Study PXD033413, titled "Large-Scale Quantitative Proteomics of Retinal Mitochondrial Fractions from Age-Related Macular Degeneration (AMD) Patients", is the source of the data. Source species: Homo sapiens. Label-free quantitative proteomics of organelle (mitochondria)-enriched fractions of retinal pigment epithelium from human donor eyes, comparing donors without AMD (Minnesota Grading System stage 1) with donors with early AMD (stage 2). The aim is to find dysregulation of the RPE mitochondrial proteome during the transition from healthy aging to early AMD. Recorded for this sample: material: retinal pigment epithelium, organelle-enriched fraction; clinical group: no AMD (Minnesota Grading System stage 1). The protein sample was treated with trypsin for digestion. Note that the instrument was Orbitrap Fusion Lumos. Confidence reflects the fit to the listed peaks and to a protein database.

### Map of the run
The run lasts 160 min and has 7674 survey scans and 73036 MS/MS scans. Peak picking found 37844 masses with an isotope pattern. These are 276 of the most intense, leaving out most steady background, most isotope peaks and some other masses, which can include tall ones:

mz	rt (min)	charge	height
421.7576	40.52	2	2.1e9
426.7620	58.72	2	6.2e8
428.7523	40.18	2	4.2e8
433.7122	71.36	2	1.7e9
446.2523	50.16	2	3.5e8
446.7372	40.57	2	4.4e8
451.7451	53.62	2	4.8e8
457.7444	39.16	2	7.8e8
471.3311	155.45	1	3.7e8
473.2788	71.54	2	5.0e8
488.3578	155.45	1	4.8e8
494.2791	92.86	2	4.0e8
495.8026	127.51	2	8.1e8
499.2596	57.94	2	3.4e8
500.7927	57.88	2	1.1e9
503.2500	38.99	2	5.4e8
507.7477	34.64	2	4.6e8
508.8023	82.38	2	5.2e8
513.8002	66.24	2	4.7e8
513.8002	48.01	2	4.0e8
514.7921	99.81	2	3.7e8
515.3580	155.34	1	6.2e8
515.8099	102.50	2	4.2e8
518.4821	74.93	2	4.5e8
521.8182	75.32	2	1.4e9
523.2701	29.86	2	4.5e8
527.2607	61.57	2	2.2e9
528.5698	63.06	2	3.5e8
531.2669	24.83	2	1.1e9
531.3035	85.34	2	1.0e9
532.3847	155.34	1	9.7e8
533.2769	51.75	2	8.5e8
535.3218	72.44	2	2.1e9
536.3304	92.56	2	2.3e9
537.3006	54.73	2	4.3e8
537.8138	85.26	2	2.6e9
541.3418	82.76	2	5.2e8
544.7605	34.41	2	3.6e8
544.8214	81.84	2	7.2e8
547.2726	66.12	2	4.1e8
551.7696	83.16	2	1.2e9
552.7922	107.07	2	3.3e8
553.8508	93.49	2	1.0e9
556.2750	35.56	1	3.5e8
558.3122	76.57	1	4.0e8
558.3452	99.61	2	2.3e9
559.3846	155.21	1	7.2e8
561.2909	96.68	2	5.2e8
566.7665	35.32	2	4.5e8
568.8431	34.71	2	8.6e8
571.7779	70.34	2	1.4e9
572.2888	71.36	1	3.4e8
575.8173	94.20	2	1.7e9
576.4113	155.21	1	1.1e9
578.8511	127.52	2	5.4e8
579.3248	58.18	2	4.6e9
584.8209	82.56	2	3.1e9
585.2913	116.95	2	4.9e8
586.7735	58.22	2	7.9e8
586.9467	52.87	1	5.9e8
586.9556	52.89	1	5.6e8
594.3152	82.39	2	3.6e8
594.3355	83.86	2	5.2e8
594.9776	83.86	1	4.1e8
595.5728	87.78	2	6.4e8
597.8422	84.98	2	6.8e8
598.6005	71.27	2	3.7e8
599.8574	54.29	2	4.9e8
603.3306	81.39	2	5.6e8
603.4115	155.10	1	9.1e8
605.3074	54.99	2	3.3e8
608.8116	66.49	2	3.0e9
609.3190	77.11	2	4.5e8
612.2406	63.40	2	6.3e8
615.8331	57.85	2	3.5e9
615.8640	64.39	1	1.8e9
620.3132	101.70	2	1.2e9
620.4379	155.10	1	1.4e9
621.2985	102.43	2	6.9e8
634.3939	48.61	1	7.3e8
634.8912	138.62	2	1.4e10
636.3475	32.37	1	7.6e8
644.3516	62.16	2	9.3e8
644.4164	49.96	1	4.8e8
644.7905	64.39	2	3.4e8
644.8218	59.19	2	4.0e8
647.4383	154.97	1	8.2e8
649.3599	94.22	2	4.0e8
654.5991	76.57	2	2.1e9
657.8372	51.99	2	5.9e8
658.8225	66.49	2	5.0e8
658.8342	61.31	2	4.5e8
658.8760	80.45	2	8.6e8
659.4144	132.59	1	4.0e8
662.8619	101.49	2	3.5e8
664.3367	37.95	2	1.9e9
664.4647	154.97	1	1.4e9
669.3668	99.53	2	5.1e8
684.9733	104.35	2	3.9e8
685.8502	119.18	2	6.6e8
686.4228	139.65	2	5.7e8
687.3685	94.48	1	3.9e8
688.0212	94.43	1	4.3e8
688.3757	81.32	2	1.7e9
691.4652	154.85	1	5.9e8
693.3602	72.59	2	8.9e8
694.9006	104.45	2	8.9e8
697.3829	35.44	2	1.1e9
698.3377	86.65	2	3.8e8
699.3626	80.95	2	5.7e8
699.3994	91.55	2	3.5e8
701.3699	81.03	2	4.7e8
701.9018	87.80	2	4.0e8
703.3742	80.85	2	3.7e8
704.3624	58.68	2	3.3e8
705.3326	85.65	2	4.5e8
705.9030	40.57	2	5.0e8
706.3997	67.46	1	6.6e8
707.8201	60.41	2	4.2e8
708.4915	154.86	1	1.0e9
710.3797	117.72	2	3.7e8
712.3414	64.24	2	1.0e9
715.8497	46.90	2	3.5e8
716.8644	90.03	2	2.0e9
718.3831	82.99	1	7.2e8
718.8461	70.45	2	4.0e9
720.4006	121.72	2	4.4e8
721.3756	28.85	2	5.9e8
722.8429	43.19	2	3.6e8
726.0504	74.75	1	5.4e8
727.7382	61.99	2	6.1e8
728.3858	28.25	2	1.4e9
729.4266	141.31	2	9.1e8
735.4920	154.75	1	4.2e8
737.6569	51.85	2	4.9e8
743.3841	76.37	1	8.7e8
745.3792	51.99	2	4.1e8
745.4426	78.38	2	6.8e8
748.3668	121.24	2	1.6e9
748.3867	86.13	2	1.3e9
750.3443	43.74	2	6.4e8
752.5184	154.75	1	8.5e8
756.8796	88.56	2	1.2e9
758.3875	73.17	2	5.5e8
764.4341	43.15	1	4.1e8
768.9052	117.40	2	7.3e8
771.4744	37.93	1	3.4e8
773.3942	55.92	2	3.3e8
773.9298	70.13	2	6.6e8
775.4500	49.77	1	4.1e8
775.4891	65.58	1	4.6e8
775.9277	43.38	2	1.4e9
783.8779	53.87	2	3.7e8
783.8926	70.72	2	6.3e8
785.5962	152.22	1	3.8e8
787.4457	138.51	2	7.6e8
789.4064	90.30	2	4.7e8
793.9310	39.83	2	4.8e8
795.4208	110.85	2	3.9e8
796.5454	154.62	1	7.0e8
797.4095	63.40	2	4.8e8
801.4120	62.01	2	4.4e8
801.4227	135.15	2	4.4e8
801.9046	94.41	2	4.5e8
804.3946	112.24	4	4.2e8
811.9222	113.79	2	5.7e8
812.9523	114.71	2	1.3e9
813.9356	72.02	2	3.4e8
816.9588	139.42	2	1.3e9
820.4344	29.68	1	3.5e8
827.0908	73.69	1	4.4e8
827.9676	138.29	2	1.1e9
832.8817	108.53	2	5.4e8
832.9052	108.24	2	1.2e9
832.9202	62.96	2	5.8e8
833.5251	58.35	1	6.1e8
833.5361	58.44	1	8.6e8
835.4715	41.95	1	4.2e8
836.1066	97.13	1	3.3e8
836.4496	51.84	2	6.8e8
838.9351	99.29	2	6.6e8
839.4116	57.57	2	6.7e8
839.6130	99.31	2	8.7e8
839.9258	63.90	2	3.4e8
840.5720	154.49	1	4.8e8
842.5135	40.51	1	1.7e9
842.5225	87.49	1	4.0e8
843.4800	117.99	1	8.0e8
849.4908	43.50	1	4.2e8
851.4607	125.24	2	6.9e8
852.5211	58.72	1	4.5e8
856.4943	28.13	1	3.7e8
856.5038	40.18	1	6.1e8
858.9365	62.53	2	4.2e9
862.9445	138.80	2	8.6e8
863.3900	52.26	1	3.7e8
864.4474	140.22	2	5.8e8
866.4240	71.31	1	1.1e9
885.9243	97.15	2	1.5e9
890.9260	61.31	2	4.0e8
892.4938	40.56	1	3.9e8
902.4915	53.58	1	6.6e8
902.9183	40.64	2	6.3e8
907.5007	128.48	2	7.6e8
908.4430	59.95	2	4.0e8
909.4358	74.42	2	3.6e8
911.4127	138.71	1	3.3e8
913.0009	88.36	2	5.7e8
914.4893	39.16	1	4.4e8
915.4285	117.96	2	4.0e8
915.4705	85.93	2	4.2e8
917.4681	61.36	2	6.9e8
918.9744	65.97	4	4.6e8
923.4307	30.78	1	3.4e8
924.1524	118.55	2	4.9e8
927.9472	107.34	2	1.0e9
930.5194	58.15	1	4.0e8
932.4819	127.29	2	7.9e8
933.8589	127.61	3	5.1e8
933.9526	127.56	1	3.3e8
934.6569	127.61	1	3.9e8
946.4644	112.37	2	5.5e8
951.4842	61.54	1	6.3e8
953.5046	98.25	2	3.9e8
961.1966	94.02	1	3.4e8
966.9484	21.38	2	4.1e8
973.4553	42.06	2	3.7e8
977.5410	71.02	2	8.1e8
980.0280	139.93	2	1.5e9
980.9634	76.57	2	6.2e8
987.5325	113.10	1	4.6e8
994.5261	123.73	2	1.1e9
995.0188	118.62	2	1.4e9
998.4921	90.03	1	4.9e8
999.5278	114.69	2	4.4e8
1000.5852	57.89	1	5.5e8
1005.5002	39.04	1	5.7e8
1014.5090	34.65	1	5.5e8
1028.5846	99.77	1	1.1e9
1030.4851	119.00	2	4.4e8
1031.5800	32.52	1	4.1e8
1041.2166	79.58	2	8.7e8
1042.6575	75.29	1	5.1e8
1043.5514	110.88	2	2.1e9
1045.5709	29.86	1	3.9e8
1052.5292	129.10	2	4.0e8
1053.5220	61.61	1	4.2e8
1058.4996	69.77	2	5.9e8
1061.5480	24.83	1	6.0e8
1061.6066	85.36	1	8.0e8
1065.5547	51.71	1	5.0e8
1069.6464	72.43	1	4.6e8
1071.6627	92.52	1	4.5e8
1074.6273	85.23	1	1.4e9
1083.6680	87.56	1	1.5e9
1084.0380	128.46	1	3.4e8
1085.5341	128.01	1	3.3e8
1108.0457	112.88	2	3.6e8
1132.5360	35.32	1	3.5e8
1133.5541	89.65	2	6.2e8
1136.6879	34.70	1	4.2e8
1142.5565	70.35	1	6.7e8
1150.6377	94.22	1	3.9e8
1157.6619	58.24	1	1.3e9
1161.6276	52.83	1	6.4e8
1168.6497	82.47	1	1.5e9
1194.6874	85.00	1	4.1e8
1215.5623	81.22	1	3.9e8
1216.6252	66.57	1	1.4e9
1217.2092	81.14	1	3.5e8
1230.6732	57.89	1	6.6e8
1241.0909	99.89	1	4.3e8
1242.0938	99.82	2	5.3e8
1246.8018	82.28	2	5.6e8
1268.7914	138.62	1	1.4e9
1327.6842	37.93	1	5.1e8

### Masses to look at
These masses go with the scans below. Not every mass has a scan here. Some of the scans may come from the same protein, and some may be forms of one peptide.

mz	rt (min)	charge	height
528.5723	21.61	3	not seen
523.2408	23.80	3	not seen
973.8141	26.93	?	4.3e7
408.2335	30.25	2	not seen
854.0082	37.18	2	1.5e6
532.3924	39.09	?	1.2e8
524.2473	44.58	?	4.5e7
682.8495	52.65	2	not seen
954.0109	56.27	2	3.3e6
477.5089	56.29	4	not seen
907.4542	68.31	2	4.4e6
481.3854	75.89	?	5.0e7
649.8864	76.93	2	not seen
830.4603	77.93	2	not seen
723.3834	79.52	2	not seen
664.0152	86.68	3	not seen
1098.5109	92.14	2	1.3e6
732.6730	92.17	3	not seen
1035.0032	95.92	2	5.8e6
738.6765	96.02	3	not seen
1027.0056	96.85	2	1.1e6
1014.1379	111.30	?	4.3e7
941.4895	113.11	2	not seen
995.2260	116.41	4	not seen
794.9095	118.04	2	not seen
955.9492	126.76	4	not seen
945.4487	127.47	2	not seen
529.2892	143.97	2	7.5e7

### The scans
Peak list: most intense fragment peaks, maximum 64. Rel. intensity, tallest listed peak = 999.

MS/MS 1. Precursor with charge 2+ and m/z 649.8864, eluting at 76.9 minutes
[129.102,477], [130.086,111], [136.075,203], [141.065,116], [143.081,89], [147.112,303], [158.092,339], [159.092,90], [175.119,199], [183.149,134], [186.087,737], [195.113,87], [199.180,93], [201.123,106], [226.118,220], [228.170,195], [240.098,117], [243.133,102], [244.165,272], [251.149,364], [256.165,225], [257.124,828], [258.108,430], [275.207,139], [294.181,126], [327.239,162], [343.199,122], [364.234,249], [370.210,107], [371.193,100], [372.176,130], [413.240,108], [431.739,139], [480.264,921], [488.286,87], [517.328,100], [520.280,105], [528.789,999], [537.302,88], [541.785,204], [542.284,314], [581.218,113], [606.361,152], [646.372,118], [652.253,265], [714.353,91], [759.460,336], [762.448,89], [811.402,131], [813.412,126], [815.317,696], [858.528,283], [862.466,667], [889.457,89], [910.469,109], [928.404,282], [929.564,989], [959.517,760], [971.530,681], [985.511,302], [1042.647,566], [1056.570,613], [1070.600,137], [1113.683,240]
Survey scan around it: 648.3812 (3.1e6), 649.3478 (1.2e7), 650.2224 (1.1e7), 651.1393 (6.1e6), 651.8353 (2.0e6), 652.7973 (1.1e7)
Labelled peaks:
- 129.102: y1-H2O
- 130.086: y1-NH3
- 147.112: y1
- 158.092: a2
- 186.087: b2
- 240.098: b3-NH3
- 256.165: int AAI
- 257.124: b3
- 275.207: y2
- 370.210: b4
- 372.176: int LEE
- 413.240: int AVLE
- 517.328: y4
- 646.372: y5
- 759.460: y6
- 858.528: y7
- 929.564: y8
- 1042.647: y9
- 1113.683: y10
Possible sequences: {"NAAIAVLEELKK": "high, 99%"}
Further peaks fit a co-eluting peptide: LHIIEVGTPPTGNQPFPK, charge 3, m/z 649.02; its peaks: y2 244.165, b2 251.149, b3 364.234, y4 488.286, b5 606.361, b7 762.448, y9 985.511

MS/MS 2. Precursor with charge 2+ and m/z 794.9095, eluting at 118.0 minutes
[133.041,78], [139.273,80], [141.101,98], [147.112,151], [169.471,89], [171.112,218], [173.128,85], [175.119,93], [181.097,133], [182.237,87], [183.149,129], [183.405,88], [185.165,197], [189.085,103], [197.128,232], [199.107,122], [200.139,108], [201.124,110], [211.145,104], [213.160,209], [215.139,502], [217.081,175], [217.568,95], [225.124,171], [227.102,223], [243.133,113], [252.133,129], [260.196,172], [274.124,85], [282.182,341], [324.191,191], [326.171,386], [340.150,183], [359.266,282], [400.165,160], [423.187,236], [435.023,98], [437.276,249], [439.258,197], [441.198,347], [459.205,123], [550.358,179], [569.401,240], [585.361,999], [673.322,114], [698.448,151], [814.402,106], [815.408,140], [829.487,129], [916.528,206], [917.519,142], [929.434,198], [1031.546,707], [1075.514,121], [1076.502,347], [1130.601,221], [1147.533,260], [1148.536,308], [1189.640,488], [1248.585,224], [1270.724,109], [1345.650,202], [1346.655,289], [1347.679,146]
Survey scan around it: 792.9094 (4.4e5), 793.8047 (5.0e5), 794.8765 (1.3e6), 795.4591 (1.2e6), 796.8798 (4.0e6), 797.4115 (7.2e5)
Labelled peaks:
- 147.112: y1
- 215.139: a2
- 225.124: b2-H2O
- 243.133: b2
- 260.196: y2
- 326.171: int PEV
- 340.150: b3-H2O
- 359.266: y3
- 439.258: int IPEV
- 441.198: b4-H2O
- 459.205: b4
- 585.361: y5
- 698.448: y6
- 829.487: y7
- 916.528: y8
- 1031.546: y9
- 1130.601: y10
Possible sequences: {"ELDTVDSMIPEVIK": "high, 99%"}
Further peaks fit a co-eluting peptide: ELPTAFDYVEFTR, charge 2, m/z 794.39; its peaks: y1 175.119, y7 929.434, y8 1076.502, y10 1248.585, y11 1345.650

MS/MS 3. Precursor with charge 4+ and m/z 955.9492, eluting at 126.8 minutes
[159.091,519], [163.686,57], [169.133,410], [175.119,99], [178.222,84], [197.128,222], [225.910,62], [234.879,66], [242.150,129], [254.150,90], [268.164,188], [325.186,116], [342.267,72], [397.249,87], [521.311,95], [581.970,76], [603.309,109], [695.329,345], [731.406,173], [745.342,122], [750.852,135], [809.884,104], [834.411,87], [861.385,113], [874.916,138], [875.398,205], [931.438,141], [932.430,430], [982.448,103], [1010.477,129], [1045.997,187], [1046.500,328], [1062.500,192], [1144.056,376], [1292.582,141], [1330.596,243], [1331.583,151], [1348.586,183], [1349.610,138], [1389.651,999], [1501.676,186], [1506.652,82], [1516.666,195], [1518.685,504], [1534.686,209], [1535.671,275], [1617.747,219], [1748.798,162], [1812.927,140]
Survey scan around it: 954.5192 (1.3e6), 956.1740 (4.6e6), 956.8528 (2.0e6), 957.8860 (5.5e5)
Labelled peaks:
- 159.091: immonium W
- 169.133: int PV-CO
- 175.119: y1
- 197.128: int PV
- 242.150: b2
- 268.164: int PVA
- 325.186: int PVAG
- 603.309: y5
- 695.329: y12(2+)
- 731.406: y6
- 750.852: y13-H2O(2+)
- 861.385: b7
- 874.916: y15(2+)
- 931.438: y16(2+)
- 932.430: b8
- 1010.477: y18(2+)
- 1045.997: y19(2+)
- 1046.500: y19(2+) M+1
- 1062.500: y9
- 1144.056: y21(2+)
- 1292.582: y11
- 1330.596: b12-H2O
- 1331.583: b12-NH3
- 1348.586: b12
- 1389.651: y12
- 1501.676: y13-NH3
- 1516.666: b13-H2O
- 1518.685: y13
- 1534.686: b13
- 1617.747: y14
- 1748.798: y15
Possible sequences: {"LQDYGFHAPTMSWPVAGTLMVEPTESEDKAELDR": "high, 99%"}

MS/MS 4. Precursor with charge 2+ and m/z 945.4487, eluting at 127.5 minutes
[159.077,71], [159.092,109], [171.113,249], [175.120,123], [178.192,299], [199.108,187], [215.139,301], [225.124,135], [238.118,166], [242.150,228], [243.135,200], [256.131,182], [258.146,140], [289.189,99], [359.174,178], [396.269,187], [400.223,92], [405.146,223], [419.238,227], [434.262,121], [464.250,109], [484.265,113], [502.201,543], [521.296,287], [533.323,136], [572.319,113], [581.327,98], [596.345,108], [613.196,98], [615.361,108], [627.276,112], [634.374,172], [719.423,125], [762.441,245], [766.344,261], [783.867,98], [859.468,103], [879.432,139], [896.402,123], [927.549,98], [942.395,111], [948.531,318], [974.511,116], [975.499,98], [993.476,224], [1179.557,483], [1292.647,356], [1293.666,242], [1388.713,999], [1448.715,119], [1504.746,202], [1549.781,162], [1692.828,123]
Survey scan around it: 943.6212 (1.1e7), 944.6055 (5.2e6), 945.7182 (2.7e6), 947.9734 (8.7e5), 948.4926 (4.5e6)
Labelled peaks:
- 159.092: immonium W
- 171.113: a2
- 199.108: b2
- 238.118: b3-H2O
- 256.131: b3
- 405.146: int TGMD
- 434.262: y4
- 502.201: b5
- 521.296: y5
- 634.374: y6
- 762.441: y7
- 942.395: b9
- 948.531: y8
- 1388.713: y12
Possible sequences: {"PTGMDPDDIWQLSSSLK": "high, 99%"}

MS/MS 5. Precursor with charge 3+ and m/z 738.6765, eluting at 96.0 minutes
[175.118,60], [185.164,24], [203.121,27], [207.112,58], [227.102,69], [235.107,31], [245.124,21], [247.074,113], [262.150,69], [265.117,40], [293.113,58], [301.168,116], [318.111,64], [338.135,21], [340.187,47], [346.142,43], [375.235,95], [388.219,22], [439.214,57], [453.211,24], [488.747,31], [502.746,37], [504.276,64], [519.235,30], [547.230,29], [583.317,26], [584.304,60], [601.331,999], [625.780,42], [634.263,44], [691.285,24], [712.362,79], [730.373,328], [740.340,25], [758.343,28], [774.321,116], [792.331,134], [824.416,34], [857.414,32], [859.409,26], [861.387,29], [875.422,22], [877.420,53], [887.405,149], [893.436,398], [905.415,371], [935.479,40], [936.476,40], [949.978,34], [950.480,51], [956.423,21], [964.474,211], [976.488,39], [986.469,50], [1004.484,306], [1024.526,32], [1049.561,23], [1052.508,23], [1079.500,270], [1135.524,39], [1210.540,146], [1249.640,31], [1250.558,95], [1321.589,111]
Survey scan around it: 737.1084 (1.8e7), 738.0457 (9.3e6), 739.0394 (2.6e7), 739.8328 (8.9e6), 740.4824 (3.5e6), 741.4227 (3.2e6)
Labelled peaks:
- 175.118: y1
- 207.112: int AY-CO
- 227.102: int EP
- 235.107: int AY
- 245.124: y2-NH3
- 247.074: int MD
- 262.150: y2
- 265.117: int YE-CO
- 293.113: int YE
- 301.168: y5(2+)
- 318.111: int MDA
- 340.187: int PEI
- 346.142: b6(2+)
- 375.235: y3
- 453.211: b8(2+)
- 502.746: b9(2+)
- 504.276: y4
- 519.235: a4
- 547.230: b4
- 583.317: y5-H2O
- 584.304: y5-NH3
- 601.331: y5
- 625.780: b11(2+)
- 634.263: b5
- 691.285: b6
- 712.362: y6-H2O
- 730.373: y6
- 774.321: b7-H2O
- 792.331: b7
- 875.422: y7-H2O
- 877.420: a8
- 887.405: b8-H2O
- 893.436: y7
- 905.415: b8
- 964.474: y8
- 976.488: a9
- 986.469: b9-H2O
- 1004.484: b9
- 1079.500: y9
- 1135.524: b10
- 1210.540: y10
- 1250.558: b11
- 1321.589: b12
Possible sequences: {"FFDHSGTLVMDAYEPEISR": "high, 99%"}

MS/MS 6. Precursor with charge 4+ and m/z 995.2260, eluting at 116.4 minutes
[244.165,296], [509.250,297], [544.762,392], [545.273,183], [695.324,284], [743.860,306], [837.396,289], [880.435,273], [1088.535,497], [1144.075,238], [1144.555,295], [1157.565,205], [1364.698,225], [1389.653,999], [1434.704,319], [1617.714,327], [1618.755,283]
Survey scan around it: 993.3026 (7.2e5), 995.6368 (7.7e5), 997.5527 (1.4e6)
Labelled peaks:
- 509.250: b8(2+)
- 544.762: b9(2+)
- 695.324: y12(2+)
- 743.860: b13-H2O(2+)
- 837.396: b14-NH3(2+)
- 880.435: b7
- 1088.535: b9
- 1144.075: y21(2+)
- 1389.653: y12
Possible sequences: {"RLQDYGFHAPTMSWPVAGTLMVEPTESEDKAELDR as its M+1 isotope": "low, 60%"}

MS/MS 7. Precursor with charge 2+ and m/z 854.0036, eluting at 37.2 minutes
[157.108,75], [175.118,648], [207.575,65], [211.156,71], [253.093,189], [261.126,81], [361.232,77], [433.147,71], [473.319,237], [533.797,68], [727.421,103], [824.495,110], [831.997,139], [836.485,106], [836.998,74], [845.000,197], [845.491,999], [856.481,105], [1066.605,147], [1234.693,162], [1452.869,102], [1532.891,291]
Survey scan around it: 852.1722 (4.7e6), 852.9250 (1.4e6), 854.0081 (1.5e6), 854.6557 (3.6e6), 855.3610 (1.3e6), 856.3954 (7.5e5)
Labelled peaks: none
Possible sequences: unidentified

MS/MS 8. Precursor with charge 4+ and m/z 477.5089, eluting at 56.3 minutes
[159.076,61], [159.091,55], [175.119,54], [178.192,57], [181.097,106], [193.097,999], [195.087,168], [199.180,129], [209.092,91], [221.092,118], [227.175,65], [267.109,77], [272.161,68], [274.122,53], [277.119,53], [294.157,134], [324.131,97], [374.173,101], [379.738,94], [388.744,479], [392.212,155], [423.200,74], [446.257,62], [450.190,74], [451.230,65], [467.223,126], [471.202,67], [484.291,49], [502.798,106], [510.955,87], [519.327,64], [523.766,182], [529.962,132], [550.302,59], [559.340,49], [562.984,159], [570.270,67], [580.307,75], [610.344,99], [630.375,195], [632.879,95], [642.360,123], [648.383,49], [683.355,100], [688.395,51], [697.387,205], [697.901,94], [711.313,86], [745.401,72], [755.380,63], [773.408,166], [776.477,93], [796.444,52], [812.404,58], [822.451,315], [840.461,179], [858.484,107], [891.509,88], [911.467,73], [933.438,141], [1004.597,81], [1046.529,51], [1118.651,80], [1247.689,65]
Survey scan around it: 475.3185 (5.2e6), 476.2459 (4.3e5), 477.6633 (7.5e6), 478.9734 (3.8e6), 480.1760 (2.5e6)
Labelled peaks:
- 193.097: a2
- 221.092: b2
- 294.157: int VGH
- 324.131: int GHE
- 379.738: y6-H2O(2+)
- 388.744: y6(2+)
- 423.200: int VGHE
- 446.257: y7(2+)
- 471.202: int GHEF
- 502.798: y8(2+)
- 510.955: y12(3+)
- 519.327: y4
- 529.962: y13(3+)
- 559.340: y9(2+)
- 562.984: y14(3+)
- 632.879: y10(2+)
- 688.395: y11-H2O(2+)
- 697.387: y11(2+)
- 776.477: y6
- 891.509: y7
- 1004.597: y8
Possible sequences: {"GYVGHEFILDTRPFKK": "high, 99%"}

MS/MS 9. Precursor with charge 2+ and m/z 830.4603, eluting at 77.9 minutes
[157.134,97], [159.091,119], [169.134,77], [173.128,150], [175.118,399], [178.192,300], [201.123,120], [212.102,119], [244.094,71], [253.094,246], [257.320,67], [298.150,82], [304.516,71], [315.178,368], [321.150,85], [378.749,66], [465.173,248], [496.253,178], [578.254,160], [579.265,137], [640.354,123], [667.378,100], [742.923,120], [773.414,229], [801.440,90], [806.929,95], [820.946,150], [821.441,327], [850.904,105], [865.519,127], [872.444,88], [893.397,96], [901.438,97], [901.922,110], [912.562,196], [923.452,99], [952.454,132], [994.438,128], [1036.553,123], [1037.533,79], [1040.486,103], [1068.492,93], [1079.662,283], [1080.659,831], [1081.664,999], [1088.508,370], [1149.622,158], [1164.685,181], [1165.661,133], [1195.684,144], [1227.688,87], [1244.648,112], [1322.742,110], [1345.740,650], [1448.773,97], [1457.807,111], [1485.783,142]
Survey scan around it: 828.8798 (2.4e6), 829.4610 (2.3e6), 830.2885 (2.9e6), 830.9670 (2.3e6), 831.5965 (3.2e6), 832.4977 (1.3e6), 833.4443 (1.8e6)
Labelled peaks:
- 175.118: y1
- 298.150: b3-NH3
- 315.178: b3
- 321.150: y2-NH3
- 496.253: y4
- 742.923: y13-NH3(2+)
- 821.441: precursor-H2O(2+)
- 865.519: b8
- 923.452: y8
- 1036.553: y9
- 1149.622: y10
- 1164.685: b11
- 1322.742: b13
- 1345.740: y12
- 1457.807: a14
- 1485.783: b14
Possible sequences: {"SARPVLLQVAESAYR": "high, 99%"}

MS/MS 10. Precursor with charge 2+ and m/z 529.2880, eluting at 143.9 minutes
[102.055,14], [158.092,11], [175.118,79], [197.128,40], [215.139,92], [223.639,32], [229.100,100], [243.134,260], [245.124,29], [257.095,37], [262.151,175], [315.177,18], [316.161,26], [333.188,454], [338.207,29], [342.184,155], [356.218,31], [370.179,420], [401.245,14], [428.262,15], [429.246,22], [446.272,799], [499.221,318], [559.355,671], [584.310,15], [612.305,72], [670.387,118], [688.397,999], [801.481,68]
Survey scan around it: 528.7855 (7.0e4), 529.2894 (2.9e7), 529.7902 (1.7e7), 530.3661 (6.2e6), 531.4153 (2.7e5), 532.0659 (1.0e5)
Labelled peaks:
- 102.055: immonium E
- 158.092: y1-NH3
- 175.118: y1
- 215.139: int IE-CO
- 223.639: y4(2+)
- 229.100: a2
- 243.134: int IE
- 245.124: y2-NH3
- 257.095: b2
- 262.151: y2
- 315.177: y3-H2O
- 316.161: y3-NH3
- 333.188: y3
- 338.207: int LIE-H2O
- 342.184: a3
- 356.218: int LIE
- 370.179: b3
- 401.245: y7(2+)
- 428.262: y4-H2O
- 429.246: y4-NH3
- 446.272: y4
- 499.221: b4
- 559.355: y5
- 584.310: a5
- 612.305: b5
- 670.387: y6-H2O
- 688.397: y6
- 801.481: y7
Possible sequences: {"C[+39.9949]LIEILASR": "medium, 75%"}

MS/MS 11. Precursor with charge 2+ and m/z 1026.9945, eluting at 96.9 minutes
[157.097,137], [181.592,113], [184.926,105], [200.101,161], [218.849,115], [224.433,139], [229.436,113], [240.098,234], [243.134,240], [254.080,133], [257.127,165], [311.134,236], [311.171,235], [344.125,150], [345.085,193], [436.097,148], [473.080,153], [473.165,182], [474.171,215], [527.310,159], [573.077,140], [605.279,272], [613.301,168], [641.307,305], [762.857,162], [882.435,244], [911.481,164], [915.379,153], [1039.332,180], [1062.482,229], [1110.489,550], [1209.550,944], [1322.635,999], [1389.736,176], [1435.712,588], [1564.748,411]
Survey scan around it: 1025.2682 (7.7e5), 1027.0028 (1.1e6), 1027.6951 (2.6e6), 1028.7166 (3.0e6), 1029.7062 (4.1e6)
Labelled peaks:
- 157.097: int GV
- 200.101: int QA
- 243.134: int LE
- 605.279: b11(2+)
- 641.307: b5
- 882.435: b16(2+)
- 1110.489: b10
- 1209.550: b11
- 1322.635: b12
- 1435.712: b13
- 1564.748: b14
Possible sequences: {"FLNEHPGGEEVLLEQAGVD": "fairly high, 90%"}

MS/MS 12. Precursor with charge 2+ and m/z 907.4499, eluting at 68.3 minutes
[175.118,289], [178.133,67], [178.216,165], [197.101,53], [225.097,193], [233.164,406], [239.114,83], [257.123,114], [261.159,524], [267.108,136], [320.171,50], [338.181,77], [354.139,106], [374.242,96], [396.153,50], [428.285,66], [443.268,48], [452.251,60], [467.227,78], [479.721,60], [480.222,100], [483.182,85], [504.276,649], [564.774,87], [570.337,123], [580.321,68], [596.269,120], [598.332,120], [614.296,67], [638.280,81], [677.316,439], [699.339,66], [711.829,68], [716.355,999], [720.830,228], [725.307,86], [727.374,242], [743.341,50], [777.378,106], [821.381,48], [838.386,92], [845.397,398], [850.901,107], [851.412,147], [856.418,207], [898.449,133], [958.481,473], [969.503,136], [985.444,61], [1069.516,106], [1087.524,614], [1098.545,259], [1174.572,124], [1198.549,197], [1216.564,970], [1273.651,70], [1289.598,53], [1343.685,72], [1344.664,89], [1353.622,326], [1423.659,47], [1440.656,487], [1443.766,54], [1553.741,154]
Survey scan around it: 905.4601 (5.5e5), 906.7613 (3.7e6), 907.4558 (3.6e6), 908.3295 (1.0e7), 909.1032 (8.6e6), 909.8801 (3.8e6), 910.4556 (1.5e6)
Labelled peaks:
- 175.118: y1
- 197.101: int SH-CO
- 225.097: int SH
- 233.164: a2
- 239.114: int HE-CO
- 261.159: b2
- 267.108: int HE
- 320.171: int LSH-H2O
- 338.181: int LSH
- 354.139: int SHE
- 374.242: b3
- 396.153: int HEE
- 443.268: b4-H2O
- 483.182: int SHEE
- 504.276: y4
- 570.337: a5
- 580.321: b5-H2O
- 598.332: b5
- 677.316: y11(2+)
- 711.829: y12-H2O(2+)
- 716.355: y6
- 720.830: y12(2+)
- 727.374: b6
- 777.378: y13(2+)
- 845.397: y7
- 850.901: y14(2+)
- 856.418: b7
- 898.449: precursor-H2O(2+)
- 958.481: y8
- 969.503: b8
- 1069.516: y9-H2O
- 1087.524: y9
- 1098.545: b9
- 1198.549: y10-H2O
- 1216.564: y10
- 1353.622: y11
- 1440.656: y12
- 1553.741: y13
Possible sequences: {"IFLSHEELEPDSIER": "high, 99%"}

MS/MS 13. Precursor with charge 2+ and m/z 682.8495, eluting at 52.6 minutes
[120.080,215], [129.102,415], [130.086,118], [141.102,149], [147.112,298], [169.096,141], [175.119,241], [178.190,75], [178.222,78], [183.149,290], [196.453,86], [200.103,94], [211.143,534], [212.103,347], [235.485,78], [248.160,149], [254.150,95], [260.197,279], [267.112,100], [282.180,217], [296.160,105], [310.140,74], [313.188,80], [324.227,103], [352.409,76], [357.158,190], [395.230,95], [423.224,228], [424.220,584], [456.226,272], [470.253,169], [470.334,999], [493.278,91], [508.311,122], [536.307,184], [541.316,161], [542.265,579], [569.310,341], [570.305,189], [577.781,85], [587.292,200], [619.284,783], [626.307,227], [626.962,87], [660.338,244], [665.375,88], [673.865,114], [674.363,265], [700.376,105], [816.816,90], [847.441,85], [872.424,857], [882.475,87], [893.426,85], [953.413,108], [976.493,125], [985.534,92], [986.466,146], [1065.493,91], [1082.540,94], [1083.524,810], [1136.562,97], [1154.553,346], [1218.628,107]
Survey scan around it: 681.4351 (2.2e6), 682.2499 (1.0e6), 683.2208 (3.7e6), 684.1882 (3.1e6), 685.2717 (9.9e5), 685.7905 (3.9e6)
Labelled peaks:
- 129.102: y1-H2O
- 130.086: y1-NH3
- 147.112: y1
- 183.149: a2
- 211.143: b2
- 282.180: b3
- 424.220: y4
- 493.278: b5
- 542.265: y10(2+)
- 577.781: y11(2+)
- 626.307: y12(2+)
- 660.338: y6
- 872.424: y8
- 986.466: y9
- 1083.524: y10
- 1154.553: y11
Possible sequences: {"LPAPNPDHVGGYK": "high, 99%"}

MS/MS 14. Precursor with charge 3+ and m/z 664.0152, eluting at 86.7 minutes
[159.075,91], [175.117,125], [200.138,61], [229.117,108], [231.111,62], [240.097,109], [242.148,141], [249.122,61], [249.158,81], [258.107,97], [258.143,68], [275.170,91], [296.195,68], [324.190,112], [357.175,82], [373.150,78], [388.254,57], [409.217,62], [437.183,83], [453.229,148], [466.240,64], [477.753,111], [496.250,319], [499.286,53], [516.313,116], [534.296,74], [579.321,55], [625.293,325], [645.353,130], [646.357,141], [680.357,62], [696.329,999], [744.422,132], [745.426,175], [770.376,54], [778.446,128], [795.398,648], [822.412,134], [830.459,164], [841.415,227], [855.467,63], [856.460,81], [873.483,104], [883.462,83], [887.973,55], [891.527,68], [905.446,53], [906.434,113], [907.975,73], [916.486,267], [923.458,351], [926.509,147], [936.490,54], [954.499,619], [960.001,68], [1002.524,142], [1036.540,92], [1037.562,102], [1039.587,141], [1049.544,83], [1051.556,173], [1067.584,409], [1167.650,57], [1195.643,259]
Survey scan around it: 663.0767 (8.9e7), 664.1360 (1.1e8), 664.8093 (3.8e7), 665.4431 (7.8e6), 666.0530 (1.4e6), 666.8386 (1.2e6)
Against scan 9, this peptide measures about 330.12 Da heavier. Recurring here: scan 9's y1, y4, y8 and y9. Shifted by that mass: that scan's b8 to 1195.643 (b12 here).
Labelled peaks:
- 159.075: b2
- 175.117: y1
- 242.148: int LQ
- 409.217: y3
- 453.229: y8-H2O(2+)
- 477.753: b10(2+)
- 496.250: y4
- 534.296: b11(2+)
- 625.293: y5
- 696.329: y6
- 795.398: y7
- 830.459: y15(2+)
- 841.415: b9
- 887.973: y16(2+)
- 905.446: y8-H2O
- 906.434: y8-NH3
- 907.975: y17-NH3(2+)
- 916.486: y17(2+)
- 923.458: y8
- 926.509: a10
- 936.490: b10-H2O
- 954.499: b10
- 960.001: y18(2+)
- 1036.540: y9
- 1039.587: a11
- 1067.584: b11
- 1167.650: a12
- 1195.643: b12
Possible sequences: {"ASGDSARPVLLQVAESAYR": "high, 99%"}

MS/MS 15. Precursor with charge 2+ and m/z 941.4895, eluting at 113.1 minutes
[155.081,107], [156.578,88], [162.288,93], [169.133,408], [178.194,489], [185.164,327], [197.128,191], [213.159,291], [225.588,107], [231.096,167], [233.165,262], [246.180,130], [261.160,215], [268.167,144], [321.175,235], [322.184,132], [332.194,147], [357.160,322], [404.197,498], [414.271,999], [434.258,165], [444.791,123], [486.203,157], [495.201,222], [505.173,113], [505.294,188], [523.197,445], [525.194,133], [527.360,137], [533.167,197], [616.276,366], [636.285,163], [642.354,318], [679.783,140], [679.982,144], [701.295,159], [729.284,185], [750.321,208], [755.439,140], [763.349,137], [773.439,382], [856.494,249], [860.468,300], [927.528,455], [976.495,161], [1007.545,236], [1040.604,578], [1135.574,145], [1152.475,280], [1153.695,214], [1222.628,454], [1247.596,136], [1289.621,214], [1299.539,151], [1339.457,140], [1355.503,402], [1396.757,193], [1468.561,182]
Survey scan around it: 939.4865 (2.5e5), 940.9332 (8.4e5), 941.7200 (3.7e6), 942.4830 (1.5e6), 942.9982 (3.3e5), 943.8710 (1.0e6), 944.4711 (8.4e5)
Labelled peaks:
- 169.133: a2
- 197.128: b2
- 321.175: y3
- 322.184: int LHA
- 357.160: b3
- 434.258: y4
- 486.203: b4
- 505.294: y5
- 533.167: int C[+57.0215]ENE
- 642.354: y6
- 701.295: a6
- 729.284: b6
- 755.439: y7
- 856.494: y8
- 927.528: y9
- 1040.604: y10
- 1153.695: y11
- 1222.628: b11-H2O
- 1396.757: y13
Possible sequences: {"PVC[+57.0215]ENEILATLHAISSK": "high, 99%"}

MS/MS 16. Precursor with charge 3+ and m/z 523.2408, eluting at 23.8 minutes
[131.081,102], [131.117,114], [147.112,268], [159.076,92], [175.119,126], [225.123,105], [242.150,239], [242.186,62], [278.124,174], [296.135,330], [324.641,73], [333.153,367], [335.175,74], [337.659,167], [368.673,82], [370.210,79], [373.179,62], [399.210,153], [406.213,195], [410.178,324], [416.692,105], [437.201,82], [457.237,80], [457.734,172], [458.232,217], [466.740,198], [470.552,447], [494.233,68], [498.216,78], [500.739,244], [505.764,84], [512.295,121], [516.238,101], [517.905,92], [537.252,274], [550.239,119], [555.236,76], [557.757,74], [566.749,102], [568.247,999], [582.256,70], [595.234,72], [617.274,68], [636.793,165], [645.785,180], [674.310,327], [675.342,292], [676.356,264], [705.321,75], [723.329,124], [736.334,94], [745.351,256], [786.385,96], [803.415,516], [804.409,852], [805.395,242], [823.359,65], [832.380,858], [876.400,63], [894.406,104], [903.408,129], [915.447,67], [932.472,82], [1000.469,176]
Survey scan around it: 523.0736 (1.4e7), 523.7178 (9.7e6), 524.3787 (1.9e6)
Labelled peaks:
- 131.081: a2
- 147.112: y1
- 159.076: b2
- 278.124: b3-H2O
- 296.135: b3
- 324.641: b7-NH3(2+)
- 333.153: b7(2+)
- 335.175: y3
- 337.659: y6(2+)
- 368.673: b8(2+)
- 373.179: y7(2+)
- 406.213: y4
- 410.178: int HGTN
- 416.692: y8(2+)
- 470.552: y14(3+)
- 494.233: y15(3+)
- 500.739: y10(2+)
- 516.238: b11(2+)
- 537.252: y5
- 550.239: b6-H2O
- 557.757: y11(2+)
- 568.247: b6
- 617.274: b13(2+)
- 636.793: y13(2+)
- 645.785: b14(2+)
- 674.310: y6
- 705.321: y14(2+)
- 736.334: b8
- 745.351: y7
- 823.359: b9
- 832.380: y8
- 876.400: b10-H2O
- 894.406: b10
- 903.408: y9
- 1000.469: y10
Possible sequences: {"SAHGTNPASAHMAGMK": "high, 99%"}

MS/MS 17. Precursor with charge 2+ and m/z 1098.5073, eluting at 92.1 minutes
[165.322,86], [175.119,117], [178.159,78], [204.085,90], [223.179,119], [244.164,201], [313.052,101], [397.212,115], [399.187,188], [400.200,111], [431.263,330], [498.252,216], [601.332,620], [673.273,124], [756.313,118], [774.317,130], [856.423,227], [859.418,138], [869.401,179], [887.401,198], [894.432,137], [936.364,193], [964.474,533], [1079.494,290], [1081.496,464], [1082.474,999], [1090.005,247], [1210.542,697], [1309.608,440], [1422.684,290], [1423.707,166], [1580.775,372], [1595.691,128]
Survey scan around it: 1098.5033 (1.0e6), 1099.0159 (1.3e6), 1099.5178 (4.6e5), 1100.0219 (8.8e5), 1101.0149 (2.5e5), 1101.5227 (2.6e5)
Relative to scan 5, this peptide measures about 18.01 Da lighter. The peaks in common include that scan's y1, y5, y8, y9 and y10. Shifted by that mass: that scan's b6 to 673.273, b7 to 774.317, b8 to 887.401.
Labelled peaks:
- 175.119: y1
- 601.332: y5
- 673.273: b6
- 756.313: b7-H2O
- 774.317: b7
- 869.401: b8-H2O
- 887.401: b8
- 894.432: y16-NH3(2+)
- 964.474: y8
- 1079.494: y9
- 1090.005: precursor-NH3(2+)
- 1210.542: y10
- 1309.608: y11
- 1422.684: y12
- 1580.775: y14
- 1595.691: b14
Possible sequences: {"FFD[-18.0106]HSGTLVMDAYEPEISR": "medium, 65%", "FFDHS[-18.0106]GTLVMDAYEPEISR": "very low, 20%"}
Too few site-determining ions to place the modification firmly.

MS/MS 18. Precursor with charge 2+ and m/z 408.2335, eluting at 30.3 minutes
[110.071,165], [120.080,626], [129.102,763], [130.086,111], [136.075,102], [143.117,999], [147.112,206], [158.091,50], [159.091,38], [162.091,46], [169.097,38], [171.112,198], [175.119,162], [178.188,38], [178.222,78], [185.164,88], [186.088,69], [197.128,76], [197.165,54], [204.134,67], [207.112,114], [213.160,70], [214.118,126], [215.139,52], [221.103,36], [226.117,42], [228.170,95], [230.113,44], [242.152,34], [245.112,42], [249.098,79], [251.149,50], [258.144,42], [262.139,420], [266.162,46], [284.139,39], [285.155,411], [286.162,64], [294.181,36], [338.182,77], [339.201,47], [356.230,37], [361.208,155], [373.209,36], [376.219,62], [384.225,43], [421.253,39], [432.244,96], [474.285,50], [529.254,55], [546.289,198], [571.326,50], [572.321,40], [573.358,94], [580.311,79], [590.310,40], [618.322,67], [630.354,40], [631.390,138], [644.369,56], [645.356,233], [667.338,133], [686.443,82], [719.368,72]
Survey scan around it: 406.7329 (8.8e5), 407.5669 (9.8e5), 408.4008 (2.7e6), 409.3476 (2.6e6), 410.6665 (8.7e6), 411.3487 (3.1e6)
Labelled peaks:
- 129.102: y1-H2O
- 130.086: y1-NH3
- 147.112: y1
- 169.097: b2-NH3
- 245.112: y2-NH3
- 262.139: y2
- 339.201: b4-NH3
- 356.230: b4
- 630.354: y6
Possible sequences: {"KGAVPTDK": "medium, 80%"}

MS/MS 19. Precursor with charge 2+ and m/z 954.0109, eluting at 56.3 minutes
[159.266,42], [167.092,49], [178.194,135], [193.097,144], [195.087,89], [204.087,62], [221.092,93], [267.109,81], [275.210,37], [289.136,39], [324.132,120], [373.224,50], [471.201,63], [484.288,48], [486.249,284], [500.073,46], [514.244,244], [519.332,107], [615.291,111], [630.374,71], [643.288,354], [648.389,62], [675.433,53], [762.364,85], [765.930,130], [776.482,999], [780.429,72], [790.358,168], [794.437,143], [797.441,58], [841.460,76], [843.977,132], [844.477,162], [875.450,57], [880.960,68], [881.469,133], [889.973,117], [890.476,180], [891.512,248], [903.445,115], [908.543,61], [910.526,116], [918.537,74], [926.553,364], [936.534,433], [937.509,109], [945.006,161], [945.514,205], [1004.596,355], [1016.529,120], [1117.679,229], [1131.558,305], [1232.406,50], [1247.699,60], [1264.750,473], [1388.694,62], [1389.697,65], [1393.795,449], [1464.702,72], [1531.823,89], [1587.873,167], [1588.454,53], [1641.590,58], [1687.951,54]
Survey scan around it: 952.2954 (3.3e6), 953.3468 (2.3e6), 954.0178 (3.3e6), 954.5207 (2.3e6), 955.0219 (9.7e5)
Same neutral mass as scan 8, at another charge and at about the same time. Recurring here: scan 8's b2, y4, y6, y7 and y8.
Labelled peaks:
- 167.092: int GH-CO
- 193.097: a2
- 195.087: int GH
- 221.092: b2
- 267.109: int HE
- 275.210: y2
- 324.132: int GHE
- 373.224: int PFK
- 471.201: int GHEF
- 486.249: a5
- 514.244: b5
- 519.332: y4
- 615.291: a6
- 643.288: b6
- 675.433: y5
- 762.364: a7
- 765.930: y12(2+)
- 776.482: y6
- 790.358: b7
- 794.437: y13(2+)
- 843.977: y14(2+)
- 844.477: y14(2+) M+1
- 875.450: a8
- 880.960: b15(2+)
- 891.512: y7
- 903.445: b8
- 945.006: precursor-H2O(2+)
- 945.514: precursor-NH3(2+)
- 1004.596: y8
- 1016.529: b9
- 1117.679: y9
- 1131.558: b10
- 1264.750: y10
- 1388.694: b12
- 1389.697: b12 M+1
- 1393.795: y11
- 1587.873: y13
Possible sequences: {"GYVGHEFILDTRPFKK": "high, 99%"}

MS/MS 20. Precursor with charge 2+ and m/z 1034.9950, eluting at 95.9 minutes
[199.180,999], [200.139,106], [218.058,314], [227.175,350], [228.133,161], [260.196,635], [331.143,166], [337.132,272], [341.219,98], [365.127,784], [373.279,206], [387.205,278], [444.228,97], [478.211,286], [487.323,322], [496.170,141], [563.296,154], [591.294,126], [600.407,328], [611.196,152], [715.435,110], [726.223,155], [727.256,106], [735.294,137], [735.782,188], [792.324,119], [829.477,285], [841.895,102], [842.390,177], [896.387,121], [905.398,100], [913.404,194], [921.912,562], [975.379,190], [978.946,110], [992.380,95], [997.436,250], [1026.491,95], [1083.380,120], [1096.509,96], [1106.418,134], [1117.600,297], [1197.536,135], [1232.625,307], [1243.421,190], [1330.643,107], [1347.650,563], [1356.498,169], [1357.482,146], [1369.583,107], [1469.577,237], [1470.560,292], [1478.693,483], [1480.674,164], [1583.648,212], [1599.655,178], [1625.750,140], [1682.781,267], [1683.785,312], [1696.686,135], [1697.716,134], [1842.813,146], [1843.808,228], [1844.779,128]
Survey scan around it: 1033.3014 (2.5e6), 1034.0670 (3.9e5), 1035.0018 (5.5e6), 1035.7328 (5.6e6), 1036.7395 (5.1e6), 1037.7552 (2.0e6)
Labelled peaks:
- 199.180: a2
- 200.139: int IN-CO
- 218.058: int C[+57.0215]G
- 227.175: b2
- 228.133: int IN
- 260.196: y2
- 331.143: int IC[+57.0215]G
- 341.219: int INI
- 365.127: int C[+57.0215]GF
- 373.279: y3
- 387.205: b3
- 444.228: b4
- 478.211: int IC[+57.0215]GF
- 487.323: y4
- 496.170: int C[+57.0215]GFM
- 563.296: a5
- 591.294: b5
- 600.407: y5
- 715.435: y6
- 735.294: b12(2+)
- 829.477: y7
- 841.895: y14(2+)
- 842.390: y14(2+) M+1
- 896.387: b15-H2O(2+)
- 905.398: b15(2+)
- 913.404: y15-NH3(2+)
- 921.912: y15(2+)
- 1117.600: y9
- 1232.625: y10
- 1347.650: y11
- 1469.577: b12
- 1478.693: y12
- 1625.750: y13
- 1682.781: y14
- 1683.785: y14 M+1
- 1842.813: y15
- 1843.808: y15 M+1
Possible sequences: {"LIC[+57.0215]GFMDDC[+57.0215]KNDINILK": "high, 99%"}

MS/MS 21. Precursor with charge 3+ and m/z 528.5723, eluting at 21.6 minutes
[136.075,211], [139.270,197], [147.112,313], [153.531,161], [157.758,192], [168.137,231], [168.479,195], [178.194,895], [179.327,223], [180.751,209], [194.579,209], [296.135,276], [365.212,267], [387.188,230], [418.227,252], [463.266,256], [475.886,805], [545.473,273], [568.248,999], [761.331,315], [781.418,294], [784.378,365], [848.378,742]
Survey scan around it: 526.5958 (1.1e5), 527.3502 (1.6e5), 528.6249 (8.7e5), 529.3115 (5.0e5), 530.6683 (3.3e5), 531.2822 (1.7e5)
Compared with scan 16, the neutral mass is about 15.99 Da heavier. Shared peaks include scan 16's b3, b6 and y1. Shifted by that mass, divided by the ion's charge: that scan's y7 to 761.331, y8 to 848.378, y14(3+) to 475.886.
Labelled peaks:
- 147.112: y1
- 296.135: b3
- 475.886: y14(3+)
- 568.248: b6
- 761.331: y7
- 784.378: y8-CH4SO
- 848.378: y8
Possible sequences: {"SAHGTNPASAHM[+15.9949]AGMK": "low, 55%", "SAHGTNPASAHMAGM[+15.9949]K": "very low, 35%"}
Too few site-determining ions to place the modification firmly.

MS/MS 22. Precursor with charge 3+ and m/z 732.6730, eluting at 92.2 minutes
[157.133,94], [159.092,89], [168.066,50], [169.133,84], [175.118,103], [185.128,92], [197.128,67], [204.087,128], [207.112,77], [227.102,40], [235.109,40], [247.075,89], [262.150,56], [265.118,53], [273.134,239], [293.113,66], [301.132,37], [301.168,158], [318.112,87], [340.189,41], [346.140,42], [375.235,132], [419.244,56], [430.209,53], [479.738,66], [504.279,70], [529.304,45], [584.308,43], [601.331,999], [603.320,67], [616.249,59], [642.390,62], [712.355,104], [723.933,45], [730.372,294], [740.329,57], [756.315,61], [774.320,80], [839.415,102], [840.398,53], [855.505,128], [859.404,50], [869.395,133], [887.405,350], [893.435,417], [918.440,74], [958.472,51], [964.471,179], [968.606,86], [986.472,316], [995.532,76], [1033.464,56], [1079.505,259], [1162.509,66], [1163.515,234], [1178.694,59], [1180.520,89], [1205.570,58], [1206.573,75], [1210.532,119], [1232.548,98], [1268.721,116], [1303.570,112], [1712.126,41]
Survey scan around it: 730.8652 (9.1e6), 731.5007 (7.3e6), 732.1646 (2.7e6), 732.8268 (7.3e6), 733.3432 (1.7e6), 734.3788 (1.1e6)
Relative to scan 5, this peptide measures about 18.01 Da lighter. Shared peaks include scan 5's y4, y5, y5(2+), y6, y7, y8, y9 and y10. Moved by the same mass: scan 5's b5 to 616.249, b7 to 774.320, b8 to 887.405, b9 to 986.472, b11 to 1232.548.
Labelled peaks:
- 175.118: y1
- 207.112: int AY-CO
- 227.102: int EP
- 235.109: int AY
- 247.075: int MD
- 262.150: y2
- 265.118: int YE-CO
- 293.113: int YE
- 301.168: y5(2+)
- 318.112: int MDA
- 340.189: int PEI
- 346.140: int VMD
- 375.235: y3
- 504.279: y4
- 584.308: y5-NH3
- 601.331: y5
- 616.249: b5
- 712.355: y6-H2O
- 730.372: y6
- 756.315: b7-H2O
- 774.320: b7
- 859.404: a8
- 869.395: b8-H2O
- 887.405: b8
- 893.435: y7
- 958.472: a9
- 964.471: y8
- 986.472: b9
- 1079.505: y9
- 1210.532: y10
- 1232.548: b11
- 1303.570: b12
Possible sequences: {"FFD[-18.0106]HSGTLVMDAYEPEISR": "low, 55%", "FFDHSGT[-18.0106]LVMDAYEPEISR": "very low, 15%", "FFDHS[-18.0106]GTLVMDAYEPEISR": "very low, 15%"}
Too few site-determining ions to place the modification firmly.

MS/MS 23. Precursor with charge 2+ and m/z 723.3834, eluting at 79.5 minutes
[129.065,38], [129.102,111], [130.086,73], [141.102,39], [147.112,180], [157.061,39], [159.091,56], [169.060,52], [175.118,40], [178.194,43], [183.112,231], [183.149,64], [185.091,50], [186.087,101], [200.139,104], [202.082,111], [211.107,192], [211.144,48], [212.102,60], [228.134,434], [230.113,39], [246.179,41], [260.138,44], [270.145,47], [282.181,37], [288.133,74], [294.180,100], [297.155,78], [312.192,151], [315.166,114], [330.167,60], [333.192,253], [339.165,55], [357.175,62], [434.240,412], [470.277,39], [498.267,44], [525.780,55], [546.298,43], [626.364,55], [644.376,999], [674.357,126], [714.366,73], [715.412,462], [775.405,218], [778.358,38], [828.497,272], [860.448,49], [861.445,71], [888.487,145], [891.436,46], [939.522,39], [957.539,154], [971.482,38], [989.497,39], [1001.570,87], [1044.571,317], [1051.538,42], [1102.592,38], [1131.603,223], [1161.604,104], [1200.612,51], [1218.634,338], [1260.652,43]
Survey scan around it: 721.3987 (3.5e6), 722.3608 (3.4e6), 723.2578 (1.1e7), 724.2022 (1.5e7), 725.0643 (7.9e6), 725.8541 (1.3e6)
Labelled peaks:
- 129.102: y1-H2O
- 130.086: y1-NH3
- 147.112: y1
- 159.091: immonium W
- 183.149: int PI-CO
- 200.139: a2
- 202.082: int NS
- 211.107: b2-NH3
- 211.144: int PI
- 228.134: b2
- 260.138: int TW-CO
- 282.181: int LAP
- 288.133: int TW
- 294.180: int PIT-H2O
- 297.155: b3-H2O
- 312.192: int PIT
- 315.166: b3
- 330.167: int SEL
- 333.192: y2
- 434.240: y3
- 498.267: int PITW
- 626.364: y5-H2O
- 644.376: y5
- 715.412: y6
- 828.497: y7
- 939.522: y8-H2O
- 957.539: y8
- 1044.571: y9
- 1131.603: y10
- 1218.634: y11
Possible sequences: {"LNSSSELAPITWK": "high, 99%"}

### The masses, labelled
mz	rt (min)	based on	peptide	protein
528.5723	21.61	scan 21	SAHGTNPASAHM[+15.9949]AGMK (site uncertain)	GLDC
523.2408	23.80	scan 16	SAHGTNPASAHMAGMK	GLDC
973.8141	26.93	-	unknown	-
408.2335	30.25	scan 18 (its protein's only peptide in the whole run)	KGAVPTDK (uncertain)	TRMT10A, if the peptide is right (rests on one peptide)
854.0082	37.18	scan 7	unknown	-
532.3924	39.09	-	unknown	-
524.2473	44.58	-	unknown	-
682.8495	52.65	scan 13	LPAPNPDHVGGYK	SLC25A13
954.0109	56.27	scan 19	GYVGHEFILDTRPFKK	GLDC
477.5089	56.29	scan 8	GYVGHEFILDTRPFKK	GLDC
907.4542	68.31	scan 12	IFLSHEELEPDSIER	ABCC1
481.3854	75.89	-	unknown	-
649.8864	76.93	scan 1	NAAIAVLEELKK	STAU1
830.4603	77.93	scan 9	SARPVLLQVAESAYR	SLC25A13
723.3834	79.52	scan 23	LNSSSELAPITWK	GLDC
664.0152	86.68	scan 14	ASGDSARPVLLQVAESAYR	SLC25A13
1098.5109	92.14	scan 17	FFD[-18.0106]HSGTLVMDAYEPEISR (site uncertain)	SPCS2
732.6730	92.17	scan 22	FFD[-18.0106]HSGTLVMDAYEPEISR (site uncertain)	SPCS2
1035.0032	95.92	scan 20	LIC[+57.0215]GFMDDC[+57.0215]KNDINILK	GLG1
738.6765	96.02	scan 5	FFDHSGTLVMDAYEPEISR	SPCS2
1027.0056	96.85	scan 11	FLNEHPGGEEVLLEQAGVD	CYB5B
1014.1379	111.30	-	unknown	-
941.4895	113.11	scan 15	PVC[+57.0215]ENEILATLHAISSK	GLDC
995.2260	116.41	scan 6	RLQDYGFHAPTMSWPVAGTLMVEPTESEDKAELDR as its M+1 isotope (uncertain)	GLDC, if the peptide is right
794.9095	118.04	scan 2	ELDTVDSMIPEVIK	ABCC1
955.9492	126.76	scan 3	LQDYGFHAPTMSWPVAGTLMVEPTESEDKAELDR	GLDC
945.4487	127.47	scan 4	PTGMDPDDIWQLSSSLK	SPCS2
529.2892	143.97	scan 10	C[+39.9949]LIEILASR (uncertain)	ANXA6 (or a close relative), if the peptide is right

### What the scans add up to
- Scans 2 and 12: 2 peptides of Multidrug resistance-associated protein 1 (ABCC1, P33527). These scans cover residues 618-632 and 1079-1092 of its 1531 residues.
- Scans 3, 8, 15, 16, 19, 21 and 23: 5 peptides of Glycine dehydrogenase (decarboxylating), mitochondrial (GLDC, P23378). These scans cover residues 110-126, 562-574, 649-664, 857-872 and 885-918 of its 1020 residues. Scan 6 may belong here too.
- Scans 4, 5, 17 and 22: 2 peptides of Signal peptidase complex subunit 2 (SPCS2, Q15005). These scans cover residues 148-164 and 196-214 of its 226 residues.
- Scans 9, 13 and 14: 3 peptides of Electrogenic aspartate/glutamate antiporter SLC25A13, mitochondrial (SLC25A13, Q9UJS0). These scans cover residues 313-331 and 629-641 of its 675 residues.